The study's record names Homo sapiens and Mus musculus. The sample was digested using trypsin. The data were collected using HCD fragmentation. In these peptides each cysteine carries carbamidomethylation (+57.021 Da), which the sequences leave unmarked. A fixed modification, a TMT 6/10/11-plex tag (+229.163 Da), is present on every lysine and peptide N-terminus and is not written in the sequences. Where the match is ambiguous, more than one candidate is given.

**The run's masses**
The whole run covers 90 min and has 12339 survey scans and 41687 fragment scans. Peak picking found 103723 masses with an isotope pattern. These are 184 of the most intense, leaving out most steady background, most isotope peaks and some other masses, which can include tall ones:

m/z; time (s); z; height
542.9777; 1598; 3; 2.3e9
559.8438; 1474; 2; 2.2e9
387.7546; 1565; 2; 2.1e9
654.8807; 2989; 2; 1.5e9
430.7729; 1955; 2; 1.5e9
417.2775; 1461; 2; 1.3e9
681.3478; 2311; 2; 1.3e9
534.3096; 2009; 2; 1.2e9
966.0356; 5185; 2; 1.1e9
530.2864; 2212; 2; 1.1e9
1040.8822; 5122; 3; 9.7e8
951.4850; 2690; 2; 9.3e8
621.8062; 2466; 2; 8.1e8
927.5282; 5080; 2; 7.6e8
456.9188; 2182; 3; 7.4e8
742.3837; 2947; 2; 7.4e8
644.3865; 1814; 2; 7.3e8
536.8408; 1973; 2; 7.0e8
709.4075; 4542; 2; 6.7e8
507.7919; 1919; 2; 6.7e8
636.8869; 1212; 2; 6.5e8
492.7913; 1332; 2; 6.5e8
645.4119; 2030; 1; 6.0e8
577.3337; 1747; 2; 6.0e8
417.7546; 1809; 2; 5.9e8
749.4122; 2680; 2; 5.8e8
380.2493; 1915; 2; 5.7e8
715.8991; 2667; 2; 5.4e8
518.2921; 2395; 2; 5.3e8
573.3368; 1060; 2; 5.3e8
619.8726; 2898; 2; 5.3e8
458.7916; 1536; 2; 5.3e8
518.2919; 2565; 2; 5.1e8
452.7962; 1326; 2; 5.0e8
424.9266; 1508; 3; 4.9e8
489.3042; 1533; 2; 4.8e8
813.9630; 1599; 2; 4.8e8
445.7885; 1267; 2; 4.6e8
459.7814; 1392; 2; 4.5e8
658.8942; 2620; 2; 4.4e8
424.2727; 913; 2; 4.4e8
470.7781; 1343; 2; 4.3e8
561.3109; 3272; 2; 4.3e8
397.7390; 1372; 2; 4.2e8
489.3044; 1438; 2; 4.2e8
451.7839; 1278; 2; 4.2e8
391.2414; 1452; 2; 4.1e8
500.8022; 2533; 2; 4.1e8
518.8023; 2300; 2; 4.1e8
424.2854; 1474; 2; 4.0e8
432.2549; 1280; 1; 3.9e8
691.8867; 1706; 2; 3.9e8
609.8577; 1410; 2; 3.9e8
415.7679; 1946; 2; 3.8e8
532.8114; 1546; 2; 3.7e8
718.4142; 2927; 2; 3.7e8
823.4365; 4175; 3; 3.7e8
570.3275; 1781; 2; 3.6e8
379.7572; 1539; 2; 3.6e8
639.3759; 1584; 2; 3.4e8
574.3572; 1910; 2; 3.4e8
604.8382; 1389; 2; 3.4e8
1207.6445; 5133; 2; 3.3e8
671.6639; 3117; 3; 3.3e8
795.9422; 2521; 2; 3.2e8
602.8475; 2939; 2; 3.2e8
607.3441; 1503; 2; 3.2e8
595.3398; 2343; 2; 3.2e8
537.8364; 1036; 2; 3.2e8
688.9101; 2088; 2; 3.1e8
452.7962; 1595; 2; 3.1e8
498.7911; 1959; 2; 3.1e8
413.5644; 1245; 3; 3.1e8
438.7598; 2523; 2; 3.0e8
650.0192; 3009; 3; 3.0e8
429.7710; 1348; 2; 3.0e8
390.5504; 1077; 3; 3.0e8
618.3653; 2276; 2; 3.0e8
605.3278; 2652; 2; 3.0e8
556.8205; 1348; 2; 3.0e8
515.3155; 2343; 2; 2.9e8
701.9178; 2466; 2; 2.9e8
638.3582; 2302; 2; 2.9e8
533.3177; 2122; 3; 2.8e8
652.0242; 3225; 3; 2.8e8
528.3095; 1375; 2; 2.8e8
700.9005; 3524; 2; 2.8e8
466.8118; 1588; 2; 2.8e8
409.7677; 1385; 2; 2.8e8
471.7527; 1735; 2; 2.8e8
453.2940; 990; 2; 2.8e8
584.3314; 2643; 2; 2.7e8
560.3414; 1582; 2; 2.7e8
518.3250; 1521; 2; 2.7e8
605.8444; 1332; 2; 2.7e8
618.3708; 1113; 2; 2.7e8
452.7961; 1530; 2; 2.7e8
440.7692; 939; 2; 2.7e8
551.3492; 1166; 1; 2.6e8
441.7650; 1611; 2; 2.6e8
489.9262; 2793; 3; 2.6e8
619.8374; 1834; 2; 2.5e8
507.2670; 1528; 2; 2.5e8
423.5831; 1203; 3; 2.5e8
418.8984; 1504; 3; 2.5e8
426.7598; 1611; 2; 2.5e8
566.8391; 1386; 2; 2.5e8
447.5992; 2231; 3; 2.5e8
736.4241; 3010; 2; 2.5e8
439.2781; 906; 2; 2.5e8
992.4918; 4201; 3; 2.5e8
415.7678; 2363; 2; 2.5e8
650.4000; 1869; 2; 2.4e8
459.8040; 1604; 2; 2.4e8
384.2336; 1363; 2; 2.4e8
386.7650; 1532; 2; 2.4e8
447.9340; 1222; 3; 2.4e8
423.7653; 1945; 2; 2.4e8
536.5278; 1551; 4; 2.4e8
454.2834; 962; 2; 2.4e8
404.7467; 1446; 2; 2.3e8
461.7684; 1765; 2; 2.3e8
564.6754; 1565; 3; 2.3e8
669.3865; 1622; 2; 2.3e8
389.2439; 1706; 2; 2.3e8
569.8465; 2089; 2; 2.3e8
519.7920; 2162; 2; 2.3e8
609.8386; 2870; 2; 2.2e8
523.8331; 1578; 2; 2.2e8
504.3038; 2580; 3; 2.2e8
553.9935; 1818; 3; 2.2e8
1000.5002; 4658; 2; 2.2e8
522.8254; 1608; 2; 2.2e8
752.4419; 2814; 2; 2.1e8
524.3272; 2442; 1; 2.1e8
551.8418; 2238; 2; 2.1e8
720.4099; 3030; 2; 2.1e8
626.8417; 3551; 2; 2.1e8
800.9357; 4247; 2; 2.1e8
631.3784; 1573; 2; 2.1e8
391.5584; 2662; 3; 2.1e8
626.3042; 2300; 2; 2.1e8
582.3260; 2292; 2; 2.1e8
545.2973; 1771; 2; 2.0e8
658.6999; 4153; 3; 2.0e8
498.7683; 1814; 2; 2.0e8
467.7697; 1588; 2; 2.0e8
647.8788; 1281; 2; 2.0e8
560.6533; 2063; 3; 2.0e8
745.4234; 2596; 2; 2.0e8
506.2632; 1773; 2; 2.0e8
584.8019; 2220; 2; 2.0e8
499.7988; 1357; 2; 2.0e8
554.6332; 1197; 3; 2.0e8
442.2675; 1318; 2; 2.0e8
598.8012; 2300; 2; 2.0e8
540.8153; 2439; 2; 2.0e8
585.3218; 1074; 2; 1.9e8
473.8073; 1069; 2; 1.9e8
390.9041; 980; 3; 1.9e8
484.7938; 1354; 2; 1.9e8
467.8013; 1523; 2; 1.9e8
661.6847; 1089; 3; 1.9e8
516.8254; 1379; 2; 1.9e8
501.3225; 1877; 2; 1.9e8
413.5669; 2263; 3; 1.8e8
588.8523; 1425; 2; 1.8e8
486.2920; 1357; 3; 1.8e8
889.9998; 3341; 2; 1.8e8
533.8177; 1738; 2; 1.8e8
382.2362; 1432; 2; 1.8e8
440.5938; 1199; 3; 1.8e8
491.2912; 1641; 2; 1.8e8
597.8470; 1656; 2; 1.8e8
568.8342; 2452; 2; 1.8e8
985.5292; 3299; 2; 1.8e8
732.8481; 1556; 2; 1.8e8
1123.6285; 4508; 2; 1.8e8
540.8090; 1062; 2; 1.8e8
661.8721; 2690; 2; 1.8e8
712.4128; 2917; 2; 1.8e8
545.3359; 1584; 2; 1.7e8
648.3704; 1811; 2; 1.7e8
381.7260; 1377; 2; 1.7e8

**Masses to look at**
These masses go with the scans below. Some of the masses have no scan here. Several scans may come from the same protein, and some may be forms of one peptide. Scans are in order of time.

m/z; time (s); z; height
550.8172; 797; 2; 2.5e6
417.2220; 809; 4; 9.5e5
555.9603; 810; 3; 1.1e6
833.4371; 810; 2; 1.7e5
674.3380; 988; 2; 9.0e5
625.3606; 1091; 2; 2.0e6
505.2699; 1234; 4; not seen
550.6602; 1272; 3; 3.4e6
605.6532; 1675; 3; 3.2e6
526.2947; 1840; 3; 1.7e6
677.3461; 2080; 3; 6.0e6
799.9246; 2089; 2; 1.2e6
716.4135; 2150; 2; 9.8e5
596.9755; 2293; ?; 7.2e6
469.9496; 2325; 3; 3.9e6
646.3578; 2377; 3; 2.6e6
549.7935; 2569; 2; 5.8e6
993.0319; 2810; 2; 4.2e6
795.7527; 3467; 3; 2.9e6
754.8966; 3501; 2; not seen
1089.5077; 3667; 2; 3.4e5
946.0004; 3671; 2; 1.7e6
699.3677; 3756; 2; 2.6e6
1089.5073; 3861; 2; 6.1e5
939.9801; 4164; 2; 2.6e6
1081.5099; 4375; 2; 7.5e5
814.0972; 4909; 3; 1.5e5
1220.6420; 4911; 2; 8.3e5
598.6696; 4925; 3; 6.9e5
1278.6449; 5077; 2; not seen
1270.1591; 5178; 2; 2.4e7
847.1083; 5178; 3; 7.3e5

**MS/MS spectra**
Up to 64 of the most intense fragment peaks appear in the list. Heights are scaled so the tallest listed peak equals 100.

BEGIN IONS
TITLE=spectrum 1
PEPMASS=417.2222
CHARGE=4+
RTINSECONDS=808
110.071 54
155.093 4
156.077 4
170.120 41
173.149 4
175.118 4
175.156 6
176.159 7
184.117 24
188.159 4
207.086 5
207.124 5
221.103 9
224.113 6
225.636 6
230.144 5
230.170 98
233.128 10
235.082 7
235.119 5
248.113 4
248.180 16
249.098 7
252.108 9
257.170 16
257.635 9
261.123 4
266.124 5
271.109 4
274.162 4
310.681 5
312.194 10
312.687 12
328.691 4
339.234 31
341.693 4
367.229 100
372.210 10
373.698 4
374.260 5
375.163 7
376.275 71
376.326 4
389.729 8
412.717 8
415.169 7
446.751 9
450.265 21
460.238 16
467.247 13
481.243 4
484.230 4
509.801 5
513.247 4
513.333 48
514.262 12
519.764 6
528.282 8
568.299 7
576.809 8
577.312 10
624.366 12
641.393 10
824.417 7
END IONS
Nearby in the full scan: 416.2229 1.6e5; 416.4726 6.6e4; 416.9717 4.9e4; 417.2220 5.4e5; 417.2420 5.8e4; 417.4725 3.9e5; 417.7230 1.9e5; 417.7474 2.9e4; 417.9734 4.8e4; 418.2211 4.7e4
Rank 1: HM(ox)PYNHQHK (confidence 0.99)
Fragment matches: 110.071 = imm(H), 184.117 = b(1)++, 224.113 = int(NH-CO), 230.170 = tag ion, 233.128 = int(PY-CO), 252.108 = int(NH), 257.170 = y(2)++, 257.635 = b(2)++, 261.123 = int(PY), 266.124 = int(HQ), 312.687 = y(3)-NH3++, 339.234 = a(1)+, 367.229 = b(1)+, 375.163 = int(PYN), 376.275 = y(1)+, 389.729 = y(4)++, 412.717 = precursor-H2O++++, 415.169 = int(YNH), 446.751 = y(5)++, 450.265 = b(2)-CH4SO+, 513.247 = b(6)++, 513.333 = y(2)+, 514.262 = b(2)+, 519.764 = y(6)-NH3++, 528.282 = y(6)++, 568.299 = y(7)-NH3++, 576.809 = y(7)++, 577.312 = y(7)++ isotope, 624.366 = y(3)-NH3+, 641.393 = y(3)+

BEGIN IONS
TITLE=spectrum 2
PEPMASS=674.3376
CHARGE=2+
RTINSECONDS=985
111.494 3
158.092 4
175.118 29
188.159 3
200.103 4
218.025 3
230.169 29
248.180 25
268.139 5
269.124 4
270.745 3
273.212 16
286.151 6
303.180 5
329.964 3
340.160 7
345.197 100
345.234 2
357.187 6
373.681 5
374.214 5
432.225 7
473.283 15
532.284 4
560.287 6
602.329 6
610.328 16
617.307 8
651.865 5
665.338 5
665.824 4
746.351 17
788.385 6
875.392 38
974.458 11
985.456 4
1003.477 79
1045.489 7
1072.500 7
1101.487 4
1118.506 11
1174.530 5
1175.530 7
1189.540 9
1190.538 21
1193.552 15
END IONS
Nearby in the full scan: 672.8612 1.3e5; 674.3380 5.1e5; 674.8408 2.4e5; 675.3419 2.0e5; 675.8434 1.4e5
Rank 1: N(deam)SQGEEVAQR (confidence 0.99)
Fragment matches: 158.092 = y(1)-NH3+, 175.118 = y(1)+, 200.103 = int(AQ), 230.169 = tag ion, 286.151 = y(2)-NH3+, 303.180 = y(2)+, 345.197 = b(1)+, 357.187 = y(3)-NH3+, 374.214 = y(3)+, 432.225 = b(2)+, 473.283 = y(4)+, 560.287 = b(3)+, 602.329 = y(5)+, 617.307 = b(4)+, 665.338 = precursor-H2O++, 665.824 = precursor-NH3++, 746.351 = b(5)+, 788.385 = y(7)+, 875.392 = b(6)+, 974.458 = b(7)+, 1003.477 = y(9)+, 1045.489 = b(8)+

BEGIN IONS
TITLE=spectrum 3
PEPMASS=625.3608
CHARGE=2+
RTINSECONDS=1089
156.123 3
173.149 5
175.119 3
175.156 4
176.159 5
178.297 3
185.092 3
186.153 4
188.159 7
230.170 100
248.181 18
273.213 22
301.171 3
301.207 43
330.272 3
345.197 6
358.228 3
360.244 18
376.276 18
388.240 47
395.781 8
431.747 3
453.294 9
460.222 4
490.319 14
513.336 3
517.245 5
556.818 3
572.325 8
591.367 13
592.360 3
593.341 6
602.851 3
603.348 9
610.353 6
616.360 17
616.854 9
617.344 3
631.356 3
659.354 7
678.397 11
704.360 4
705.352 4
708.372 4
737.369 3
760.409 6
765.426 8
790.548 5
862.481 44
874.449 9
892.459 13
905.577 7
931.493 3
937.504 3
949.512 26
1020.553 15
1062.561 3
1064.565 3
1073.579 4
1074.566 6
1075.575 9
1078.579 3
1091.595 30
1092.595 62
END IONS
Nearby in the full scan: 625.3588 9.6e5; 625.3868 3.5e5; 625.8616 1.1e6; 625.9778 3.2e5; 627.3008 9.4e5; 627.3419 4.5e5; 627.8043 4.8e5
Rank 1: ASPSSTNK (confidence 0.99)
Fragment matches: 185.092 = int(SP), 230.170 = tag ion, 273.213 = a(1)+, 301.207 = b(1)+, 360.244 = a(2)+, 376.276 = y(1)+, 388.240 = b(2)+, 431.747 = y(6)++, 490.319 = y(2)+, 572.325 = b(4)+, 591.367 = y(3)+, 616.360 = precursor-H2O++, 616.854 = precursor-NH3++, 659.354 = b(5)+, 678.397 = y(4)+, 760.409 = b(6)+, 765.426 = y(5)+, 862.481 = y(6)+, 874.449 = b(7)+, 931.493 = y(7)-H2O+, 949.512 = y(7)+

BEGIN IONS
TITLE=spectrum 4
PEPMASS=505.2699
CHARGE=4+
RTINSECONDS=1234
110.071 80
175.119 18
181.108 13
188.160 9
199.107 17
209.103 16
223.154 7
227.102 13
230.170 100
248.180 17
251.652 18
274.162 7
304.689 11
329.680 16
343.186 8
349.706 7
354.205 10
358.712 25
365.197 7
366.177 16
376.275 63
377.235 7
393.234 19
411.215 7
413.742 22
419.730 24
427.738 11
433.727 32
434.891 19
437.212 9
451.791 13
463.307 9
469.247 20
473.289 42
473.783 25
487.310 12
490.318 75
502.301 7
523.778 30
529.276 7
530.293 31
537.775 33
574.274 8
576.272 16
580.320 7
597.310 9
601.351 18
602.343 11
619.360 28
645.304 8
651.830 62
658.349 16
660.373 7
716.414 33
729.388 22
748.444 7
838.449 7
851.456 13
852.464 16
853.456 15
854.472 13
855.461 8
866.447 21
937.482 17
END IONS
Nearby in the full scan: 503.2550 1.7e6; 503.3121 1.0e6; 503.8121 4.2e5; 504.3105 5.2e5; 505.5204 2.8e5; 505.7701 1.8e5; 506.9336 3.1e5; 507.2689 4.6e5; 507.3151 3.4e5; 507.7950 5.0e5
Rank 1: YHQAHAHLDPENK (confidence 0.99)
Fragment matches: 110.071 = imm(H), 181.108 = int(AH-CO), 199.107 = int(PE-CO), 209.103 = int(AH), 227.102 = int(PE), 230.170 = tag ion, 329.680 = b(3)++, 349.706 = y(4)-H2O++, 358.712 = y(4)++, 365.197 = b(4)++, 366.177 = int(HLD), 376.275 = y(1)+, 393.234 = b(1)+, 433.727 = b(5)++, 434.891 = b(9)+++, 437.212 = int(AHLD), 469.247 = b(6)++, 473.289 = y(2)-NH3+, 490.318 = y(2)+, 502.301 = a(2)+, 530.293 = b(2)+, 537.775 = b(7)++, 601.351 = y(3)-H2O+, 619.360 = y(3)+, 651.830 = b(9)++, 658.349 = b(3)+, 716.414 = y(4)+, 729.388 = b(4)+, 838.449 = a(5)+, 866.447 = b(5)+, 937.482 = b(6)+

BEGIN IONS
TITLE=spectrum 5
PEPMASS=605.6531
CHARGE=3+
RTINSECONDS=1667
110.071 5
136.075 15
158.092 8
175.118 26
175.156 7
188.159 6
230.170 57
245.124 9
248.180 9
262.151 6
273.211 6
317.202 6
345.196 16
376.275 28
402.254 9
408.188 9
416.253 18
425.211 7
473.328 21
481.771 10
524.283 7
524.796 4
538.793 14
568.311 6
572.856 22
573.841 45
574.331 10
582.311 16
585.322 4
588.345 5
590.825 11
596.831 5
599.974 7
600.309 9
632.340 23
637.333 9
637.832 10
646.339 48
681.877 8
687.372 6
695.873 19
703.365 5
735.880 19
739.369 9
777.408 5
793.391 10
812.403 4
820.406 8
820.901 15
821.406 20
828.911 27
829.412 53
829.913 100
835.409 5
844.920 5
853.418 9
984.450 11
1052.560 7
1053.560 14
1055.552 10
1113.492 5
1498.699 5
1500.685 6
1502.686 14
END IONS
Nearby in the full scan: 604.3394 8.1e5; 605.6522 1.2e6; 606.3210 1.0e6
Rank 1: DKEMNSQVYSR (confidence 0.99)
Fragment matches: 136.075 = imm(Y), 158.092 = y(1)-NH3+, 175.118 = y(1)+, 230.170 = tag ion, 245.124 = y(2)-NH3+, 262.151 = y(2)+, 317.202 = a(1)+, 345.196 = b(1)+, 408.188 = y(3)-NH3+, 416.253 = b(3)++, 425.211 = y(3)+, 481.771 = b(4)++, 524.283 = y(4)+, 538.793 = b(5)++, 582.311 = b(6)++, 599.974 = precursor-NH3+++, 600.309 = precursor-NH3+++ isotope, 637.333 = b(7)-H2O++, 637.832 = b(7)-NH3++, 646.339 = b(7)++, 687.372 = b(8)-NH3++, 695.873 = b(8)++, 735.880 = y(10)++, 739.369 = y(6)+, 777.408 = b(9)++, 812.403 = b(10)-NH3++, 835.409 = y(7)-H2O+, 853.418 = y(7)+, 984.450 = y(8)+, 1113.492 = y(9)+

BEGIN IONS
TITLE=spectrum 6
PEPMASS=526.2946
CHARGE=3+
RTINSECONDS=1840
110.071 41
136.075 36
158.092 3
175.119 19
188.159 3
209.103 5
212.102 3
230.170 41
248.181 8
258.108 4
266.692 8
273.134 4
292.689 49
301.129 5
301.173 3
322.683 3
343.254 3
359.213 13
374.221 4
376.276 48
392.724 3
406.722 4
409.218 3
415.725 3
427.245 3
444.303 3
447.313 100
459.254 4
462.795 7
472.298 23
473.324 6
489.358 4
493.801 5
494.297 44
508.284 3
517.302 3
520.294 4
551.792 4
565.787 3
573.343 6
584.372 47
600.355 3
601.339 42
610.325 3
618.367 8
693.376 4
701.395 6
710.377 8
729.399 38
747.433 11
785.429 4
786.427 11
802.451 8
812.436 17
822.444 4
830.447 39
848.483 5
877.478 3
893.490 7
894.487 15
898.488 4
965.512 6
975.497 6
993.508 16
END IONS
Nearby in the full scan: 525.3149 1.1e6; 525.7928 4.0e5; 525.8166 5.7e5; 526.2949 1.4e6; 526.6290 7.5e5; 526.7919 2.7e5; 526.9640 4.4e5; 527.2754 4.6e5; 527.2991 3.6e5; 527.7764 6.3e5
Rank 1: ELEQTYHAK (confidence 0.99)
Fragment matches: 110.071 = imm(H), 136.075 = imm(Y), 209.103 = int(HA), 230.170 = tag ion, 258.108 = int(EQ), 273.134 = int(YH-CO), 292.689 = y(3)++, 301.129 = int(YH), 359.213 = b(1)+, 374.221 = y(4)++, 376.276 = y(1)+, 444.303 = a(2)+, 447.313 = y(2)+, 472.298 = b(2)+, 520.294 = precursor-H2O+++, 565.787 = b(7)++, 573.343 = a(3)+, 584.372 = y(3)+, 601.339 = b(3)+, 729.399 = b(4)+, 747.433 = y(4)+, 802.451 = a(5)+, 812.436 = b(5)-H2O+, 830.447 = b(5)+, 848.483 = y(5)+, 965.512 = a(6)+, 975.497 = b(6)-H2O+, 993.508 = b(6)+

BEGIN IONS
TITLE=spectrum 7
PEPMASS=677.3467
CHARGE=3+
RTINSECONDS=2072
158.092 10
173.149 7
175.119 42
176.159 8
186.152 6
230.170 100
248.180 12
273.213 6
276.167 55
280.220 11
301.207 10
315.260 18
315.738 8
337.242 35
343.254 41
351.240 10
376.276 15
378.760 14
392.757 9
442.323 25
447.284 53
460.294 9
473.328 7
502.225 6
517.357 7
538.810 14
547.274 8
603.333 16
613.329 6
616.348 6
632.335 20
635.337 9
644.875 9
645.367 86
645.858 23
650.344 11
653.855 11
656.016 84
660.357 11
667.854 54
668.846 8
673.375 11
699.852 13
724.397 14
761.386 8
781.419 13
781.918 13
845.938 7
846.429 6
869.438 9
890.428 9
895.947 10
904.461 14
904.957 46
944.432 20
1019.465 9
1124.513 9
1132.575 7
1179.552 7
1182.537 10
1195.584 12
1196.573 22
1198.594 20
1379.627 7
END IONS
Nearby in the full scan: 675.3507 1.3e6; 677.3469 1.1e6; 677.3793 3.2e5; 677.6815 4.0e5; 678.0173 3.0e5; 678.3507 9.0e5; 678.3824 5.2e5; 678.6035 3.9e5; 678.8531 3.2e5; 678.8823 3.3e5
Rank 1: KNM(ox)YEEEINETR (confidence 0.99)
Fragment matches: 158.092 = y(1)-NH3+, 175.119 = y(1)+, 230.170 = tag ion, 276.167 = y(2)+, 351.240 = b(2)++, 502.225 = y(4)-NH3+, 632.335 = y(5)+, 635.337 = b(6)++, 656.016 = precursor-CH4SO+++, 699.852 = b(7)++, 761.386 = y(6)+, 869.438 = b(10)-NH3++, 890.428 = y(7)+, 1019.465 = y(8)+, 1182.537 = y(9)+

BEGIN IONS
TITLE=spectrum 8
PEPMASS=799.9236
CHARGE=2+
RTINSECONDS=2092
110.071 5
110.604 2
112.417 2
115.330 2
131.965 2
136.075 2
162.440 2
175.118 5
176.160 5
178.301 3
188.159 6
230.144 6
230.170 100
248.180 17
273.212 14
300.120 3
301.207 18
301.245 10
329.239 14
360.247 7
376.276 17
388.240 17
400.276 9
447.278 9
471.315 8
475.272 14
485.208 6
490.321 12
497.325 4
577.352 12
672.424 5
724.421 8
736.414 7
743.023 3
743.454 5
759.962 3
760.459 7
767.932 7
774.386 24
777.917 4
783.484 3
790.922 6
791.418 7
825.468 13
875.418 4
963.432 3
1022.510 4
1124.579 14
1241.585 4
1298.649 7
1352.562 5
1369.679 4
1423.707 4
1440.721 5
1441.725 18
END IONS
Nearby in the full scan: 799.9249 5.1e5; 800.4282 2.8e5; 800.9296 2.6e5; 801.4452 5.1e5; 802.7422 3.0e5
Rank 1: ASSPSDTFSNK (confidence 0.99)
Fragment matches: 230.170 = tag ion, 273.212 = a(1)+, 300.120 = int(PSD), 301.207 = b(1)+, 360.247 = a(2)+, 376.276 = y(1)+, 388.240 = b(2)+, 447.278 = a(3)+, 475.272 = b(3)+, 490.321 = y(2)+, 577.352 = y(3)+, 724.421 = y(4)+, 774.386 = b(6)+, 790.922 = precursor-H2O++, 791.418 = precursor-NH3++, 825.468 = y(5)+, 1022.510 = b(8)+, 1124.579 = y(8)+, 1298.649 = y(10)+

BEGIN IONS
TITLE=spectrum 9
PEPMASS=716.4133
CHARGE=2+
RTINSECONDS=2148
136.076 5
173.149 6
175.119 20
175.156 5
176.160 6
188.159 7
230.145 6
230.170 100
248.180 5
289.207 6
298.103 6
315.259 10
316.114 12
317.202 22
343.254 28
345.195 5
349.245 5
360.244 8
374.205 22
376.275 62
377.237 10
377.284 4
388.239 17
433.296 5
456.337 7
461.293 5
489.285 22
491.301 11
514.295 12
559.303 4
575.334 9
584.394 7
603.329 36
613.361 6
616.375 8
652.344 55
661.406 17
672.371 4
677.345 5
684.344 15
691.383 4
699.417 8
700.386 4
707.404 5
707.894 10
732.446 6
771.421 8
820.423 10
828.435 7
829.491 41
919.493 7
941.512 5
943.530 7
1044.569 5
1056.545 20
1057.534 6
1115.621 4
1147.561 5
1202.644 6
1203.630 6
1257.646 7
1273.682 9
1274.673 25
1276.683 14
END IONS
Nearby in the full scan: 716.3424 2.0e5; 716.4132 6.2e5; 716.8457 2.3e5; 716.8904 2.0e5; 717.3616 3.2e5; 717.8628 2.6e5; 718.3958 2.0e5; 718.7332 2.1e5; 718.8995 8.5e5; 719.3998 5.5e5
Rank 1: SATNPAGLDK (confidence 0.99)
Fragment matches: 230.170 = tag ion, 289.207 = a(1)+, 317.202 = b(1)+, 360.244 = a(2)+, 376.275 = y(1)+, 388.239 = b(2)+, 461.293 = a(3)+, 489.285 = b(3)+, 491.301 = y(2)+, 575.334 = a(4)+, 603.329 = b(4)+, 661.406 = y(4)+, 700.386 = b(5)+, 707.404 = precursor-H2O++, 707.894 = precursor-NH3++, 732.446 = y(5)+, 771.421 = b(6)+, 828.435 = b(7)+, 829.491 = y(6)+, 941.512 = b(8)+, 943.530 = y(7)+, 1044.569 = y(8)+, 1056.545 = b(9)+, 1115.621 = y(9)+

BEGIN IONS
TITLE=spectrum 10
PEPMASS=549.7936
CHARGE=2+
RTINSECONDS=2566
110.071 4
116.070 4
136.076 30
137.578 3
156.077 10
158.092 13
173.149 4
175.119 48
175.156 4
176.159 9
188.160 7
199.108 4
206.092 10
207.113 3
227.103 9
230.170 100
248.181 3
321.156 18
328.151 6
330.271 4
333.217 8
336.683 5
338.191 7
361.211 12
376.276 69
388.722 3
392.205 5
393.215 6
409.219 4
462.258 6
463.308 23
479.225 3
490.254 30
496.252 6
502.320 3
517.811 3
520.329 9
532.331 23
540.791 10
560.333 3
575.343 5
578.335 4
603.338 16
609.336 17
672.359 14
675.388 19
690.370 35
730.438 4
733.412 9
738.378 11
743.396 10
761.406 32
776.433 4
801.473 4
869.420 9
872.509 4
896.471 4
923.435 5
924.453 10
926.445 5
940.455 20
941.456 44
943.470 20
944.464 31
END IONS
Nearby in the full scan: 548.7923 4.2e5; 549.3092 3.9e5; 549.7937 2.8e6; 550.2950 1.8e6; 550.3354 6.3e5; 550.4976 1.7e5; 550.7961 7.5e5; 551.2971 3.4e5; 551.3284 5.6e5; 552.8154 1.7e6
Rank 1: MEISAYR (confidence 0.99)
Fragment matches: 136.076 = imm(Y), 158.092 = y(1)-NH3+, 175.119 = y(1)+, 230.170 = tag ion, 321.156 = y(2)-NH3+, 333.217 = a(1)+, 361.211 = b(1)+, 409.219 = y(3)+, 462.258 = a(2)+, 479.225 = y(4)-NH3+, 490.254 = b(2)+, 496.252 = y(4)+, 540.791 = precursor-H2O++, 575.343 = a(3)+, 603.338 = b(3)+, 609.336 = y(5)+, 672.359 = b(4)-H2O+, 690.370 = b(4)+, 733.412 = a(5)+, 738.378 = y(6)+, 743.396 = b(5)-H2O+, 761.406 = b(5)+

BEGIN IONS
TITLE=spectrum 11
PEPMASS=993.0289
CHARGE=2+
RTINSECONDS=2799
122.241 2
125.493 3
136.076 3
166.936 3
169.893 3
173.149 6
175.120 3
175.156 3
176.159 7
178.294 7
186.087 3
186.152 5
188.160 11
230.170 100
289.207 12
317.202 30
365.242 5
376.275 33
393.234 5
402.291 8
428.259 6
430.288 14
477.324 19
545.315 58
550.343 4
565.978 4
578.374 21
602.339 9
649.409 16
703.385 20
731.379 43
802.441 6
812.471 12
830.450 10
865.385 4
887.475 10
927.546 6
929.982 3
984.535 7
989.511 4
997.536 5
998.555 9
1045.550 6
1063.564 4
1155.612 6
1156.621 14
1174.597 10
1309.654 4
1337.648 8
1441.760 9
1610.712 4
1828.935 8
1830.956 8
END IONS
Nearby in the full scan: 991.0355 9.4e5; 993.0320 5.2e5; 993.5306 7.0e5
Rank 1: SLDGEVGTGQYATTK (confidence 0.99)
Fragment matches: 136.076 = imm(Y), 186.087 = int(GQ), 230.170 = tag ion, 289.207 = a(1)+, 317.202 = b(1)+, 376.275 = y(1)+, 402.291 = a(2)+, 430.288 = b(2)+, 477.324 = y(2)+, 545.315 = b(3)+, 578.374 = y(3)+, 602.339 = b(4)+, 649.409 = y(4)+, 703.385 = a(5)+, 731.379 = b(5)+, 812.471 = y(5)+, 830.450 = b(6)+, 887.475 = b(7)+, 984.535 = precursor-NH3++, 997.536 = y(7)+, 1045.550 = b(9)+, 1155.612 = y(9)+

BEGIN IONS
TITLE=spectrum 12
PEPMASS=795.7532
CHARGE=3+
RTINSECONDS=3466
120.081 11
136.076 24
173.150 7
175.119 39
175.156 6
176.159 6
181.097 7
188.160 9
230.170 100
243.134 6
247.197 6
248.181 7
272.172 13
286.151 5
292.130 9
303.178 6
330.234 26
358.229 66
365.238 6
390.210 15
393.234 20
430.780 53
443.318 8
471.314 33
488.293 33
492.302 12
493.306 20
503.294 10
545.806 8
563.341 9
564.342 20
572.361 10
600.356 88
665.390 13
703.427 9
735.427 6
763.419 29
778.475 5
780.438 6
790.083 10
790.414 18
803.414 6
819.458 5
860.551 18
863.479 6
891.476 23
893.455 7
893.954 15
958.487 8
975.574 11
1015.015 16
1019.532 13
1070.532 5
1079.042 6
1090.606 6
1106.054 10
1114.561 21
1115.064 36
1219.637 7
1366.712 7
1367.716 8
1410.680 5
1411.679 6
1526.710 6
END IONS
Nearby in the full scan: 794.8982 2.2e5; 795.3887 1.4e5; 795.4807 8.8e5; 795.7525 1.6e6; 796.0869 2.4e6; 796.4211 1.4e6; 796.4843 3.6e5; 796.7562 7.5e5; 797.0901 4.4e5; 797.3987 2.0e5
Rank 1: QLEYQQFEDDKLSQR (confidence 0.99)
Fragment matches: 120.081 = imm(F), 136.076 = imm(Y), 175.119 = y(1)+, 230.170 = tag ion, 243.134 = int(LE), 286.151 = y(2)-NH3+, 292.130 = int(YQ), 303.178 = y(2)+, 330.234 = a(1)+, 358.229 = b(1)+, 390.210 = y(3)+, 430.780 = y(5)++, 443.318 = a(2)+, 471.314 = b(2)+, 488.293 = y(6)++, 503.294 = y(4)+, 545.806 = y(7)++, 572.361 = a(3)+, 600.356 = b(3)+, 735.427 = a(4)+, 763.419 = b(4)+, 790.083 = precursor-NH3+++, 790.414 = precursor-NH3+++ isotope, 803.414 = y(11)-NH3++, 860.551 = y(5)+, 863.479 = a(5)+, 891.476 = b(5)+, 893.455 = y(12)++, 893.954 = y(12)++ isotope, 975.574 = y(6)+, 1019.532 = b(6)+, 1090.606 = y(7)+, 1366.712 = y(9)+, 1367.716 = y(9)+ isotope, 1410.680 = b(9)+, 1411.679 = b(9)+ isotope

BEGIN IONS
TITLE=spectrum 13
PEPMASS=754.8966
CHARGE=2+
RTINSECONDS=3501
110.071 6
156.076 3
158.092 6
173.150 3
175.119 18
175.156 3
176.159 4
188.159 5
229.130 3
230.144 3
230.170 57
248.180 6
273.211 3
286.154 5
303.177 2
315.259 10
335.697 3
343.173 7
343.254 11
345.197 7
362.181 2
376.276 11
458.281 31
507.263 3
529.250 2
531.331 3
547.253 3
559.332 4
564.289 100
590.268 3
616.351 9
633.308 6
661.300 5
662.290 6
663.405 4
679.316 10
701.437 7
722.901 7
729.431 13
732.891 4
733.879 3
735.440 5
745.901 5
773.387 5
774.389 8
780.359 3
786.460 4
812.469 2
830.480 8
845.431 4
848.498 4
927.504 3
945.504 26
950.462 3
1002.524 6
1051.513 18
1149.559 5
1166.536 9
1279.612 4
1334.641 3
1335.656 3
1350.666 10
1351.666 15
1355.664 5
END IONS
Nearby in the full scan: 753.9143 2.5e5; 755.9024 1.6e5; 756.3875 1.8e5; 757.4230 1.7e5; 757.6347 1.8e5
Rank 1: LDTGLTN(deam)GFGGAR (confidence 0.99)
Fragment matches: 158.092 = y(1)-NH3+, 175.119 = y(1)+, 229.130 = y(2)-NH3+, 230.170 = tag ion, 286.154 = y(3)-NH3+, 303.177 = y(3)+, 315.259 = a(1)+, 343.173 = y(4)-NH3+, 343.254 = b(1)+, 458.281 = b(2)+, 507.263 = y(5)+, 531.331 = a(3)+, 547.253 = y(6)-NH3+, 559.332 = b(3)+, 564.289 = y(6)+, 616.351 = b(4)+, 662.290 = y(7)-NH3+, 679.316 = y(7)+, 701.437 = a(5)+, 729.431 = b(5)+, 745.901 = precursor-H2O++, 780.359 = y(8)+, 812.469 = b(6)-H2O+, 830.480 = b(6)+, 927.504 = b(7)-H2O+, 945.504 = b(7)+, 950.462 = y(10)+, 1002.524 = b(8)+, 1051.513 = y(11)+, 1166.536 = y(12)+

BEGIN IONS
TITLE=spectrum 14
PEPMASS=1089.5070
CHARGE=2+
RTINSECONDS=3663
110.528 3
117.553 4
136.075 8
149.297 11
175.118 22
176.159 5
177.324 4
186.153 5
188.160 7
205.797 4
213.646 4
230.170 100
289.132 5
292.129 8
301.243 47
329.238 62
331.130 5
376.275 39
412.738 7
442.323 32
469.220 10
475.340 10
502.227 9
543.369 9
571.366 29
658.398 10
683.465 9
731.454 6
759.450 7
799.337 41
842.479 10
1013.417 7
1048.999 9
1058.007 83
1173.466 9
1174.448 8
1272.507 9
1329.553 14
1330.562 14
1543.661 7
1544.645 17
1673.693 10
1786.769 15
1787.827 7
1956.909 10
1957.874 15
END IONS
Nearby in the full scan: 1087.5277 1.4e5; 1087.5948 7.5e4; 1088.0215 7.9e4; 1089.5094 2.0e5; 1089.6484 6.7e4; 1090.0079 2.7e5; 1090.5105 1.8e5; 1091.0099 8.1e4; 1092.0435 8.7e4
Rank 1: VLESTM(ox)VCVDNSEYMR (confidence 0.99)
Fragment matches: 136.075 = imm(Y), 175.118 = y(1)+, 230.170 = tag ion, 289.132 = y(2)-NH3+, 301.243 = a(1)+, 329.238 = b(1)+, 442.323 = b(2)+, 469.220 = y(3)+, 543.369 = a(3)+, 571.366 = b(3)+, 658.398 = b(4)+, 731.454 = a(5)+, 759.450 = b(5)+, 799.337 = y(6)+, 842.479 = b(6)-CH4SO+, 1013.417 = y(8)+, 1173.466 = y(9)+

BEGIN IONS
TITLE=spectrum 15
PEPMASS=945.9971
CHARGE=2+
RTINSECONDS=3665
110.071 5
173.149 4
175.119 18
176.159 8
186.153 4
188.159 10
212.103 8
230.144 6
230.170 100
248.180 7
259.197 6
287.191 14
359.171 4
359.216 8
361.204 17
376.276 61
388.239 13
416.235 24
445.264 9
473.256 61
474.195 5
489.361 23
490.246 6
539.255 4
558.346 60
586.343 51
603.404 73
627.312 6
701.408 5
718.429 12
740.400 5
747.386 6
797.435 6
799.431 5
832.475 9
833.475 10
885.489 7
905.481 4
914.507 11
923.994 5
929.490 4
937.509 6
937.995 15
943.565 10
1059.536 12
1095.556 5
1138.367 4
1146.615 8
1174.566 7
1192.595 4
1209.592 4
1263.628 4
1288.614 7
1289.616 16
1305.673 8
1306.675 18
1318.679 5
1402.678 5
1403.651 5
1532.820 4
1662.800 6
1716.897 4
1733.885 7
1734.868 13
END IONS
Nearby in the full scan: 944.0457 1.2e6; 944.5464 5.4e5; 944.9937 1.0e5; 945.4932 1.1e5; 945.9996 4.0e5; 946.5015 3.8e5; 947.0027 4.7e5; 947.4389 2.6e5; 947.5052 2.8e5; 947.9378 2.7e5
Rank 1: GEGLPNFDNN(deam)NIK (confidence 0.98)
Fragment matches: 212.103 = int(PN), 230.170 = tag ion, 259.197 = a(1)+, 287.191 = b(1)+, 359.171 = int(PNF), 376.276 = y(1)+, 388.239 = a(2)+, 416.235 = b(2)+, 445.264 = a(3)+, 473.256 = b(3)+, 489.361 = y(2)+, 558.346 = a(4)+, 586.343 = b(4)+, 603.404 = y(3)+, 701.408 = y(4)-NH3+, 718.429 = y(4)+, 797.435 = b(6)+, 832.475 = y(5)+, 833.475 = y(5)+ isotope, 929.490 = y(6)-H2O+, 1059.536 = b(8)+, 1288.614 = b(10)+, 1305.673 = y(9)+

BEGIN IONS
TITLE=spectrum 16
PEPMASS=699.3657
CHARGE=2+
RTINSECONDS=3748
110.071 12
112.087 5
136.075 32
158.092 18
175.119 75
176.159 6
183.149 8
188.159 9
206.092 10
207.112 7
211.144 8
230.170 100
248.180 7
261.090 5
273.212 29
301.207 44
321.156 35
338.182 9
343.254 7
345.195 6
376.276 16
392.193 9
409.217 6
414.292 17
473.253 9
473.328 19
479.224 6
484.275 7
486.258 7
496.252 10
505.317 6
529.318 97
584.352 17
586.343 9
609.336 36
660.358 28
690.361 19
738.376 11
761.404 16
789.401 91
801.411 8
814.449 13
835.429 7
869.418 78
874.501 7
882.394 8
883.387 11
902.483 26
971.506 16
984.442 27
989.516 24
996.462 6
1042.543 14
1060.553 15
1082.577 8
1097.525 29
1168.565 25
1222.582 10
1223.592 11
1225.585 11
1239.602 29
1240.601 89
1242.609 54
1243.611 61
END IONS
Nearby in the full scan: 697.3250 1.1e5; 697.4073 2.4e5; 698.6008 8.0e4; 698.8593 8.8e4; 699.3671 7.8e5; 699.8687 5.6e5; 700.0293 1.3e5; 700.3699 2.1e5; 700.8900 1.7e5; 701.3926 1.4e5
Against scan 10, this peptide measures about 299.14 Da heavier. The peaks in common include scan 10's y(1)+, y(3)+, y(4)+, y(5)+ and y(6)+. Moved by the same mass: that scan's b(1)+ to 660.358 (b(4)+ here), b(2)+ to 789.401 (b(5)+ here), b(3)+ to 902.483 (b(6)+ here), b(4)+ to 989.516 (b(7)+ here), b(5)+ to 1060.553 (b(8)+ here).
Rank 1: ALDMEISAYR (confidence 0.99)
Fragment matches: 112.087 = imm(R-NH3), 136.075 = imm(Y), 158.092 = y(1)-NH3+, 175.119 = y(1)+, 230.170 = tag ion, 261.090 = int(ME), 273.212 = a(1)+, 301.207 = b(1)+, 321.156 = y(2)-NH3+, 338.182 = y(2)+, 392.193 = y(3)-NH3+, 409.217 = y(3)+, 414.292 = b(2)+, 479.224 = y(4)-NH3+, 496.252 = y(4)+, 529.318 = b(3)+, 609.336 = y(5)+, 660.358 = b(4)+, 690.361 = precursor-H2O++, 738.376 = y(6)+, 761.404 = a(5)+, 789.401 = b(5)+, 869.418 = y(7)+, 902.483 = b(6)+, 971.506 = b(7)-H2O+, 984.442 = y(8)+, 989.516 = b(7)+, 1042.543 = b(8)-H2O+, 1060.553 = b(8)+, 1097.525 = y(9)+

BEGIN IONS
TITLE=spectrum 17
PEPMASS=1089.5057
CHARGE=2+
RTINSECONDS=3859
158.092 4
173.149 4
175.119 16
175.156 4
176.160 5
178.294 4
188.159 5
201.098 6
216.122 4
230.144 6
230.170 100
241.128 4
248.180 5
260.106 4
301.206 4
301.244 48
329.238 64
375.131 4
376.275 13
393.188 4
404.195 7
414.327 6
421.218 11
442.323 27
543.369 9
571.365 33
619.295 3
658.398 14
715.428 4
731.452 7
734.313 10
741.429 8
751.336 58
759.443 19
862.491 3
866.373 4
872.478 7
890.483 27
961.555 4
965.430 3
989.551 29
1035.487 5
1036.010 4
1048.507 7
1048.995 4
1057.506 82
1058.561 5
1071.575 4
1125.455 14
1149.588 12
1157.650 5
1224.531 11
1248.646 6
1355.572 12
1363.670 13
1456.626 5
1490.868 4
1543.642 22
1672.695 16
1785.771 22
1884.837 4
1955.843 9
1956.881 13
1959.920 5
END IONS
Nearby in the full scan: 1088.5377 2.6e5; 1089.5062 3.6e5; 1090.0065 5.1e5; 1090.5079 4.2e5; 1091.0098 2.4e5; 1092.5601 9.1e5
Same precursor as scan 14, but 3 min later. A modification may sit on another residue here, which would move the fragments between the two sites. Shared peaks include scan 14's b(1)+, b(2)+, b(3)+, b(4)+, b(5)+ and y(1)+.
Rank 1: VLESTMVCVDNSEYM(ox)R (confidence 0.99)
Fragment matches: 158.092 = y(1)-NH3+, 175.119 = y(1)+, 230.170 = tag ion, 301.244 = a(1)+, 329.238 = b(1)+, 375.131 = int(CVD), 414.327 = a(2)+, 421.218 = y(3)-CH4SO+, 442.323 = b(2)+, 543.369 = a(3)+, 571.365 = b(3)+, 658.398 = b(4)+, 731.452 = a(5)+, 741.429 = b(5)-H2O+, 751.336 = y(6)-CH4SO+, 759.443 = b(5)+, 862.491 = a(6)+, 872.478 = b(6)-H2O+, 890.483 = b(6)+, 961.555 = a(7)+, 965.430 = y(8)-CH4SO+, 989.551 = b(7)+, 1057.506 = precursor-CH4SO++, 1125.455 = y(9)-CH4SO+, 1149.588 = b(8)+, 1224.531 = y(10)-CH4SO+, 1248.646 = b(9)+, 1355.572 = y(11)-CH4SO+, 1363.670 = b(10)+, 1456.626 = y(12)-CH4SO+, 1543.642 = y(13)-CH4SO+, 1672.695 = y(14)-CH4SO+, 1785.771 = y(15)-CH4SO+

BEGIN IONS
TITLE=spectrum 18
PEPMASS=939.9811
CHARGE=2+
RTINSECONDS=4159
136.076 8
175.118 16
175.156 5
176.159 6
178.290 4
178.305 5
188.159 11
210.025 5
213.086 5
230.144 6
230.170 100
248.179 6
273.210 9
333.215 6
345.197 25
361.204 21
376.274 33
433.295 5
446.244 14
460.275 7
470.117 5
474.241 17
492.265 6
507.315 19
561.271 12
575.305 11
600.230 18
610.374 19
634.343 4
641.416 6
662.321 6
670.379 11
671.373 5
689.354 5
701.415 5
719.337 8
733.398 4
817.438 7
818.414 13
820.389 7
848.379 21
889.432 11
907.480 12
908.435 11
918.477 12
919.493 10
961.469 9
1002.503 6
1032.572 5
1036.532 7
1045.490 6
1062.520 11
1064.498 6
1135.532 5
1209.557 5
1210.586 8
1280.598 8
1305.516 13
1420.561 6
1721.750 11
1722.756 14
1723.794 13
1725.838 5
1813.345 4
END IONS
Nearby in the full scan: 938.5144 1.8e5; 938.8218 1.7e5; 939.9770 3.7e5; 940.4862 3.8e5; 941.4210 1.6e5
Rank 1: DESTGEITFYMK (confidence 0.99)
Fragment matches: 136.076 = imm(Y), 230.170 = tag ion, 345.197 = b(1)+, 376.274 = y(1)+, 446.244 = a(2)+, 474.241 = b(2)+, 507.315 = y(2)+, 561.271 = b(3)+, 662.321 = b(4)+, 670.379 = y(3)+, 719.337 = b(5)+, 817.438 = y(4)+, 820.389 = a(6)+, 848.379 = b(6)+, 961.469 = b(7)+, 1062.520 = b(8)+

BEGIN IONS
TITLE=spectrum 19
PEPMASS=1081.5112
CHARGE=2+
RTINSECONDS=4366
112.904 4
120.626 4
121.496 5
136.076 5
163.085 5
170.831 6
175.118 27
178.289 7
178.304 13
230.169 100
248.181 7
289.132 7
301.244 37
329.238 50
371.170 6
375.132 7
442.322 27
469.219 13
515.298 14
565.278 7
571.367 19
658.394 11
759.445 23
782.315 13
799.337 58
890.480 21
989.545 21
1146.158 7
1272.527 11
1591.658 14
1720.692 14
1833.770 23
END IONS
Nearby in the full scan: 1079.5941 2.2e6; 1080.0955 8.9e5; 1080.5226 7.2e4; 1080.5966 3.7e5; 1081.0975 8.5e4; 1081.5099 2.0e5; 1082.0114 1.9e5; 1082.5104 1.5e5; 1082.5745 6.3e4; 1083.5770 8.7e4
Against scan 17, the neutral mass is about 15.99 Da lighter. The peaks in common include scan 17's b(1)+, b(2)+, b(3)+, b(4)+, b(5)+, b(6)+, b(7)+ and y(1)+.
Rank 1: VLESTMVCVDNSEYMR (confidence 0.99)
Fragment matches: 136.076 = imm(Y), 175.118 = y(1)+, 230.169 = tag ion, 289.132 = y(2)-NH3+, 301.244 = a(1)+, 329.238 = b(1)+, 375.132 = int(CVD), 442.322 = b(2)+, 469.219 = y(3)+, 571.367 = b(3)+, 658.394 = b(4)+, 759.445 = b(5)+, 782.315 = y(6)-NH3+, 799.337 = y(6)+, 890.480 = b(6)+, 989.545 = b(7)+, 1272.527 = y(10)+, 1591.658 = y(13)+, 1720.692 = y(14)+, 1833.770 = y(15)+

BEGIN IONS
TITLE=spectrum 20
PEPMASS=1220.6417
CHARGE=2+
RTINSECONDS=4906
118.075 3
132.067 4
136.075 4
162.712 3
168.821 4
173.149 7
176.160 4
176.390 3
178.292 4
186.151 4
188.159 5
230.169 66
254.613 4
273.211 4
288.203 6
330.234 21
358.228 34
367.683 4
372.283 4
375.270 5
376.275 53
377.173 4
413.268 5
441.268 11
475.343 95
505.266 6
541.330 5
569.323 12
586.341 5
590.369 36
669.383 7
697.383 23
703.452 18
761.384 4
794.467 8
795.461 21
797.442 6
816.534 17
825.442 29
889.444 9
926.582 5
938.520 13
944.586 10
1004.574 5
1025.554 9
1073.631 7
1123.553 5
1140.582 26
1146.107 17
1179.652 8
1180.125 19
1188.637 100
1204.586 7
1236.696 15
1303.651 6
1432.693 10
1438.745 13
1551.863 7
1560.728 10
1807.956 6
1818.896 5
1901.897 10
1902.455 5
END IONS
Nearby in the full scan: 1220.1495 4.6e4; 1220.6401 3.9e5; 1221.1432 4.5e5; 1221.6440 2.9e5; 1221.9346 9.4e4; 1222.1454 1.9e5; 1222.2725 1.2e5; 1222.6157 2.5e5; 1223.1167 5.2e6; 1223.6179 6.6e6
Rank 1: QM(ox)QQQLSDYEQLLDVK (confidence 0.99)
Fragment matches: 136.075 = imm(Y), 230.169 = tag ion, 330.234 = a(1)+, 358.228 = b(1)+, 376.275 = y(1)+, 441.268 = b(2)-CH4SO+, 475.343 = y(2)+, 505.266 = b(2)+, 569.323 = b(3)-CH4SO+, 590.369 = y(3)+, 697.383 = b(4)-CH4SO+, 703.452 = y(4)+, 761.384 = b(4)+, 816.534 = y(5)+, 825.442 = b(5)-CH4SO+, 889.444 = b(5)+, 926.582 = y(6)-H2O+, 938.520 = b(6)-CH4SO+, 944.586 = y(6)+, 1025.554 = b(7)-CH4SO+, 1073.631 = y(7)+, 1140.582 = b(8)-CH4SO+, 1188.637 = precursor-CH4SO++, 1204.586 = b(8)+, 1236.696 = y(8)+, 1303.651 = b(9)-CH4SO+, 1432.693 = b(10)-CH4SO+, 1438.745 = y(10)+, 1551.863 = y(11)+, 1807.956 = y(13)+

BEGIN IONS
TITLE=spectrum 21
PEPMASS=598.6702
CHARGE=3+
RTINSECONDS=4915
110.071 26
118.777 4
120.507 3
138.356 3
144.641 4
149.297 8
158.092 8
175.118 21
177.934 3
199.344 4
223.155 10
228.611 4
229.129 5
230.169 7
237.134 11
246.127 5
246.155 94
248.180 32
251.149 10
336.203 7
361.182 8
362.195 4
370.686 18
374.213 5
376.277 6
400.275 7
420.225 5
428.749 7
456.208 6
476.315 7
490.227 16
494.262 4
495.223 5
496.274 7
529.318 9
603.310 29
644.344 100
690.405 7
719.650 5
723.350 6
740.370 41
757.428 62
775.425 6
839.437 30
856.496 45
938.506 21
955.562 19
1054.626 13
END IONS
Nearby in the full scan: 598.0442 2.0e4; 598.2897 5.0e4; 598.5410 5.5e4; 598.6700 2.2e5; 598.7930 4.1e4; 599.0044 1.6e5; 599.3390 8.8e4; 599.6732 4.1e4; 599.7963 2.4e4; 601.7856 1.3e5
Rank 1: GLEDIVVVHLEDAR (confidence 0.99)
Fragment matches: 110.071 = imm(H), 158.092 = y(1)-NH3+, 175.118 = y(1)+, 223.155 = int(HL-CO), 229.129 = y(2)-NH3+, 230.169 = tag ion, 237.134 = int(VH), 246.155 = y(2)+, 251.149 = int(HL), 336.203 = int(VVH), 361.182 = y(3)+, 370.686 = y(6)++, 400.275 = b(2)+, 420.225 = y(7)++, 490.227 = y(4)+, 529.318 = b(3)+, 603.310 = y(5)+, 644.344 = b(4)+, 740.370 = y(6)+, 757.428 = b(5)+, 839.437 = y(7)+, 856.496 = b(6)+, 938.506 = y(8)+, 955.562 = b(7)+, 1054.626 = b(8)+

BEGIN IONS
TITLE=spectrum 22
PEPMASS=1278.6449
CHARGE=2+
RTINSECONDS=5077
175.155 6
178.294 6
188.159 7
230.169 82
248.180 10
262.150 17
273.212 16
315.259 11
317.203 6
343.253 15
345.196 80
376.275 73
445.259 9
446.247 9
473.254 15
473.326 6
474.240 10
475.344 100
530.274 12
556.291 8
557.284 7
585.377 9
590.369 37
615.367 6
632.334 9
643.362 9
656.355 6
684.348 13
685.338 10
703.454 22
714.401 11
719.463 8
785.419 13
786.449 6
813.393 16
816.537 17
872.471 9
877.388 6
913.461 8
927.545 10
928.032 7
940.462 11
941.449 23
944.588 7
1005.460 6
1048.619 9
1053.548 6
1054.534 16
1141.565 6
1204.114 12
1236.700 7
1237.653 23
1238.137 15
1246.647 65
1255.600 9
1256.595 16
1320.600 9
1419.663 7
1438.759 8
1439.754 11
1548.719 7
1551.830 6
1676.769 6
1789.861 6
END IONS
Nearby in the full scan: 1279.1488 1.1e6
Rank 1: DQM(ox)QQ(deam)QLSDYEQLLDVK (confidence 0.45); DQM(ox)Q(deam)QQLSDYEQLLDVK (confidence 0.35); DQ(deam)M(ox)QQQLSDYEQLLDVK (confidence 0.15)
Too few site-determining ions to place the modification firmly.
Fragment matches, assuming the first: 230.169 = tag ion, 317.203 = a(1)+, 345.196 = b(1)+, 376.275 = y(1)+, 445.259 = a(2)+, 473.254 = b(2)+, 475.344 = y(2)+, 556.291 = b(3)-CH4SO+, 590.369 = y(3)+, 684.348 = b(4)-CH4SO+, 703.454 = y(4)+, 813.393 = b(5)-CH4SO+, 816.537 = y(5)+, 877.388 = b(5)+, 941.449 = b(6)-CH4SO+, 944.588 = y(6)+, 1054.534 = b(7)-CH4SO+, 1141.565 = b(8)-CH4SO+, 1236.700 = y(8)+, 1246.647 = precursor-CH4SO++, 1256.595 = b(9)-CH4SO+, 1320.600 = b(9)+, 1419.663 = b(10)-CH4SO+, 1438.759 = y(10)+, 1439.754 = y(10)+ isotope, 1551.830 = y(11)+

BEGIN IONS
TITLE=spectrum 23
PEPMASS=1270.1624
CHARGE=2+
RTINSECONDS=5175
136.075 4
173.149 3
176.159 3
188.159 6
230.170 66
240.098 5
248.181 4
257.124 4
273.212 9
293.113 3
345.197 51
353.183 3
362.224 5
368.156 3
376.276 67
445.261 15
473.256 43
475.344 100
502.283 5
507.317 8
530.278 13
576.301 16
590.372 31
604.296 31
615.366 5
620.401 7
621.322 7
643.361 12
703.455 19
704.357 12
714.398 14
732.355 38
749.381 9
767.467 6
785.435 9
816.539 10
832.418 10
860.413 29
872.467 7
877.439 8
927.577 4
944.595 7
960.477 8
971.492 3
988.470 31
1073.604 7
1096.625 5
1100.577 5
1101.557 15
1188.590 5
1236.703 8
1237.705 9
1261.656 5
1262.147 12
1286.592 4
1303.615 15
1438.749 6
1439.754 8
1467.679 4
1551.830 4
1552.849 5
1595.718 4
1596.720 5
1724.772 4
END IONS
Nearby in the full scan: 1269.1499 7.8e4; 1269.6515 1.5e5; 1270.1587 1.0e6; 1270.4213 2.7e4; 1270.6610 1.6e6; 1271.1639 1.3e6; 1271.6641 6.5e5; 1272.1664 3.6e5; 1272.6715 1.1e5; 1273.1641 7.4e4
Against scan 20, this peptide measures about 99.04 Da heavier. Shared peaks include that scan's y(1)+, y(2)+, y(3)+, y(4)+, y(5)+, y(6)+ and y(8)+. Moved by the same mass: scan 20's b(2)+ to 604.296 (b(3)+ here), b(4)+ to 860.413 (b(5)+ here), b(5)+ to 988.470 (b(6)+ here), b(8)+ to 1303.615 (b(9)+ here).
Rank 1: DQMQQQLSDYEQLLDVK (confidence 0.99)
Fragment matches: 136.075 = imm(Y), 230.170 = tag ion, 257.124 = int(QQ), 293.113 = int(YE), 345.197 = b(1)+, 376.276 = y(1)+, 445.261 = a(2)+, 473.256 = b(2)+, 475.344 = y(2)+, 576.301 = a(3)+, 590.372 = y(3)+, 604.296 = b(3)+, 703.455 = y(4)+, 704.357 = a(4)+, 732.355 = b(4)+, 816.539 = y(5)+, 832.418 = a(5)+, 860.413 = b(5)+, 927.577 = y(6)-NH3+, 944.595 = y(6)+, 960.477 = a(6)+, 988.470 = b(6)+, 1101.557 = b(7)+, 1188.590 = b(8)+, 1236.703 = y(8)+, 1237.705 = y(8)+ isotope, 1261.656 = precursor-NH3++, 1262.147 = precursor-NH3++ isotope, 1286.592 = b(9)-NH3+, 1303.615 = b(9)+, 1595.718 = b(11)+, 1596.720 = b(11)+ isotope

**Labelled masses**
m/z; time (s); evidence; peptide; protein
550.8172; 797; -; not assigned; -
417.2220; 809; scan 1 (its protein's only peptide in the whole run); HM(ox)PYNHQHK; Fads1 (rests on one peptide)
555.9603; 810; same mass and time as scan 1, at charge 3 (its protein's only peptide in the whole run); HM(ox)PYNHQHK; Fads1 (rests on one peptide)
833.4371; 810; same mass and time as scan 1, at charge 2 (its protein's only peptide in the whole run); HM(ox)PYNHQHK; Fads1 (rests on one peptide)
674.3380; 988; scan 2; N(deam)SQGEEVAQR; Lmnb1
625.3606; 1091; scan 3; ASPSSTNK; Znf608
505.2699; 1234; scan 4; YHQAHAHLDPENK; Znf608
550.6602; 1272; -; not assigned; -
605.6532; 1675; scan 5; DKEMNSQVYSR; Atp9a
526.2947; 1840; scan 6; ELEQTYHAK; Lmnb1
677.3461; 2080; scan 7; KNM(ox)YEEEINETR; Lmnb1
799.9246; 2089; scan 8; ASSPSDTFSNK; Znf608
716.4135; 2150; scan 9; SATNPAGLDK; Spock2
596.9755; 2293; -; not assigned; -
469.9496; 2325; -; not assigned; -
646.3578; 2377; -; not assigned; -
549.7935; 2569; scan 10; MEISAYR; Lmnb1 (or a close relative)
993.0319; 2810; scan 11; SLDGEVGTGQYATTK; a variant or close relative of Epb41l3
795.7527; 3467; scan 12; QLEYQQFEDDKLSQR; Epb41l3
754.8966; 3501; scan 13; LDTGLTN(deam)GFGGAR; Brd1
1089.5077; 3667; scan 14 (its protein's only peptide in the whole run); VLESTM(ox)VCVDNSEYMR; Psmd4 (rests on one peptide)
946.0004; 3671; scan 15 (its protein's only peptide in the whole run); GEGLPNFDNN(deam)NIK; Dnajb11 (rests on one peptide)
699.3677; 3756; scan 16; ALDMEISAYR; Lmnb1 (or a close relative)
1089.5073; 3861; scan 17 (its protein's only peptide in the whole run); VLESTMVCVDNSEYM(ox)R; Psmd4 (rests on one peptide)
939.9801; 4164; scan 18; DESTGEITFYMK; Atp9a
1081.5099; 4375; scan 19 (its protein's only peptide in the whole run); VLESTMVCVDNSEYMR; Psmd4 (rests on one peptide)
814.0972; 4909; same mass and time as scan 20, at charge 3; QM(ox)QQQLSDYEQLLDVK; Lmnb1
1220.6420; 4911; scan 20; QM(ox)QQQLSDYEQLLDVK; Lmnb1
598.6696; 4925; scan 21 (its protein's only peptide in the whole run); GLEDIVVVHLEDAR; Zswim9 (rests on one peptide)
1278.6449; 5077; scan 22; DQM(ox)QQ(deam)QLSDYEQLLDVK (site uncertain); Lmnb1
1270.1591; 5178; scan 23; DQMQQQLSDYEQLLDVK; Lmnb1
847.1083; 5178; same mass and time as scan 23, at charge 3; DQMQQQLSDYEQLLDVK; Lmnb1

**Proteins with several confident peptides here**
- Scans 2, 6, 7, 10, 16, 20, 22 and 23: 7 peptides of Lamin-B1 (Lmnb1, P14733). These scans cover residues 210-221, 264-272, 352-368, 370-379 and 534-543 of its 588 residues. 2 of the peptides could also come from a close relative.
- Scans 3, 4 and 8: 3 peptides of Zinc finger protein 608 (Znf608, Q56A10). These scans cover residues 491-498, 571-583 and 961-971 of its 1511 residues.
- Scans 5 and 18: 2 peptides of Probable phospholipid-transporting ATPase IIA (Atp9a, O70228). These scans cover residues 131-141 and 557-568 of its 1047 residues.
- Scans 11 and 12: 2 peptides of Band 4.1-like protein 3 (Epb41l3, Q9WV92) or of its close relatives.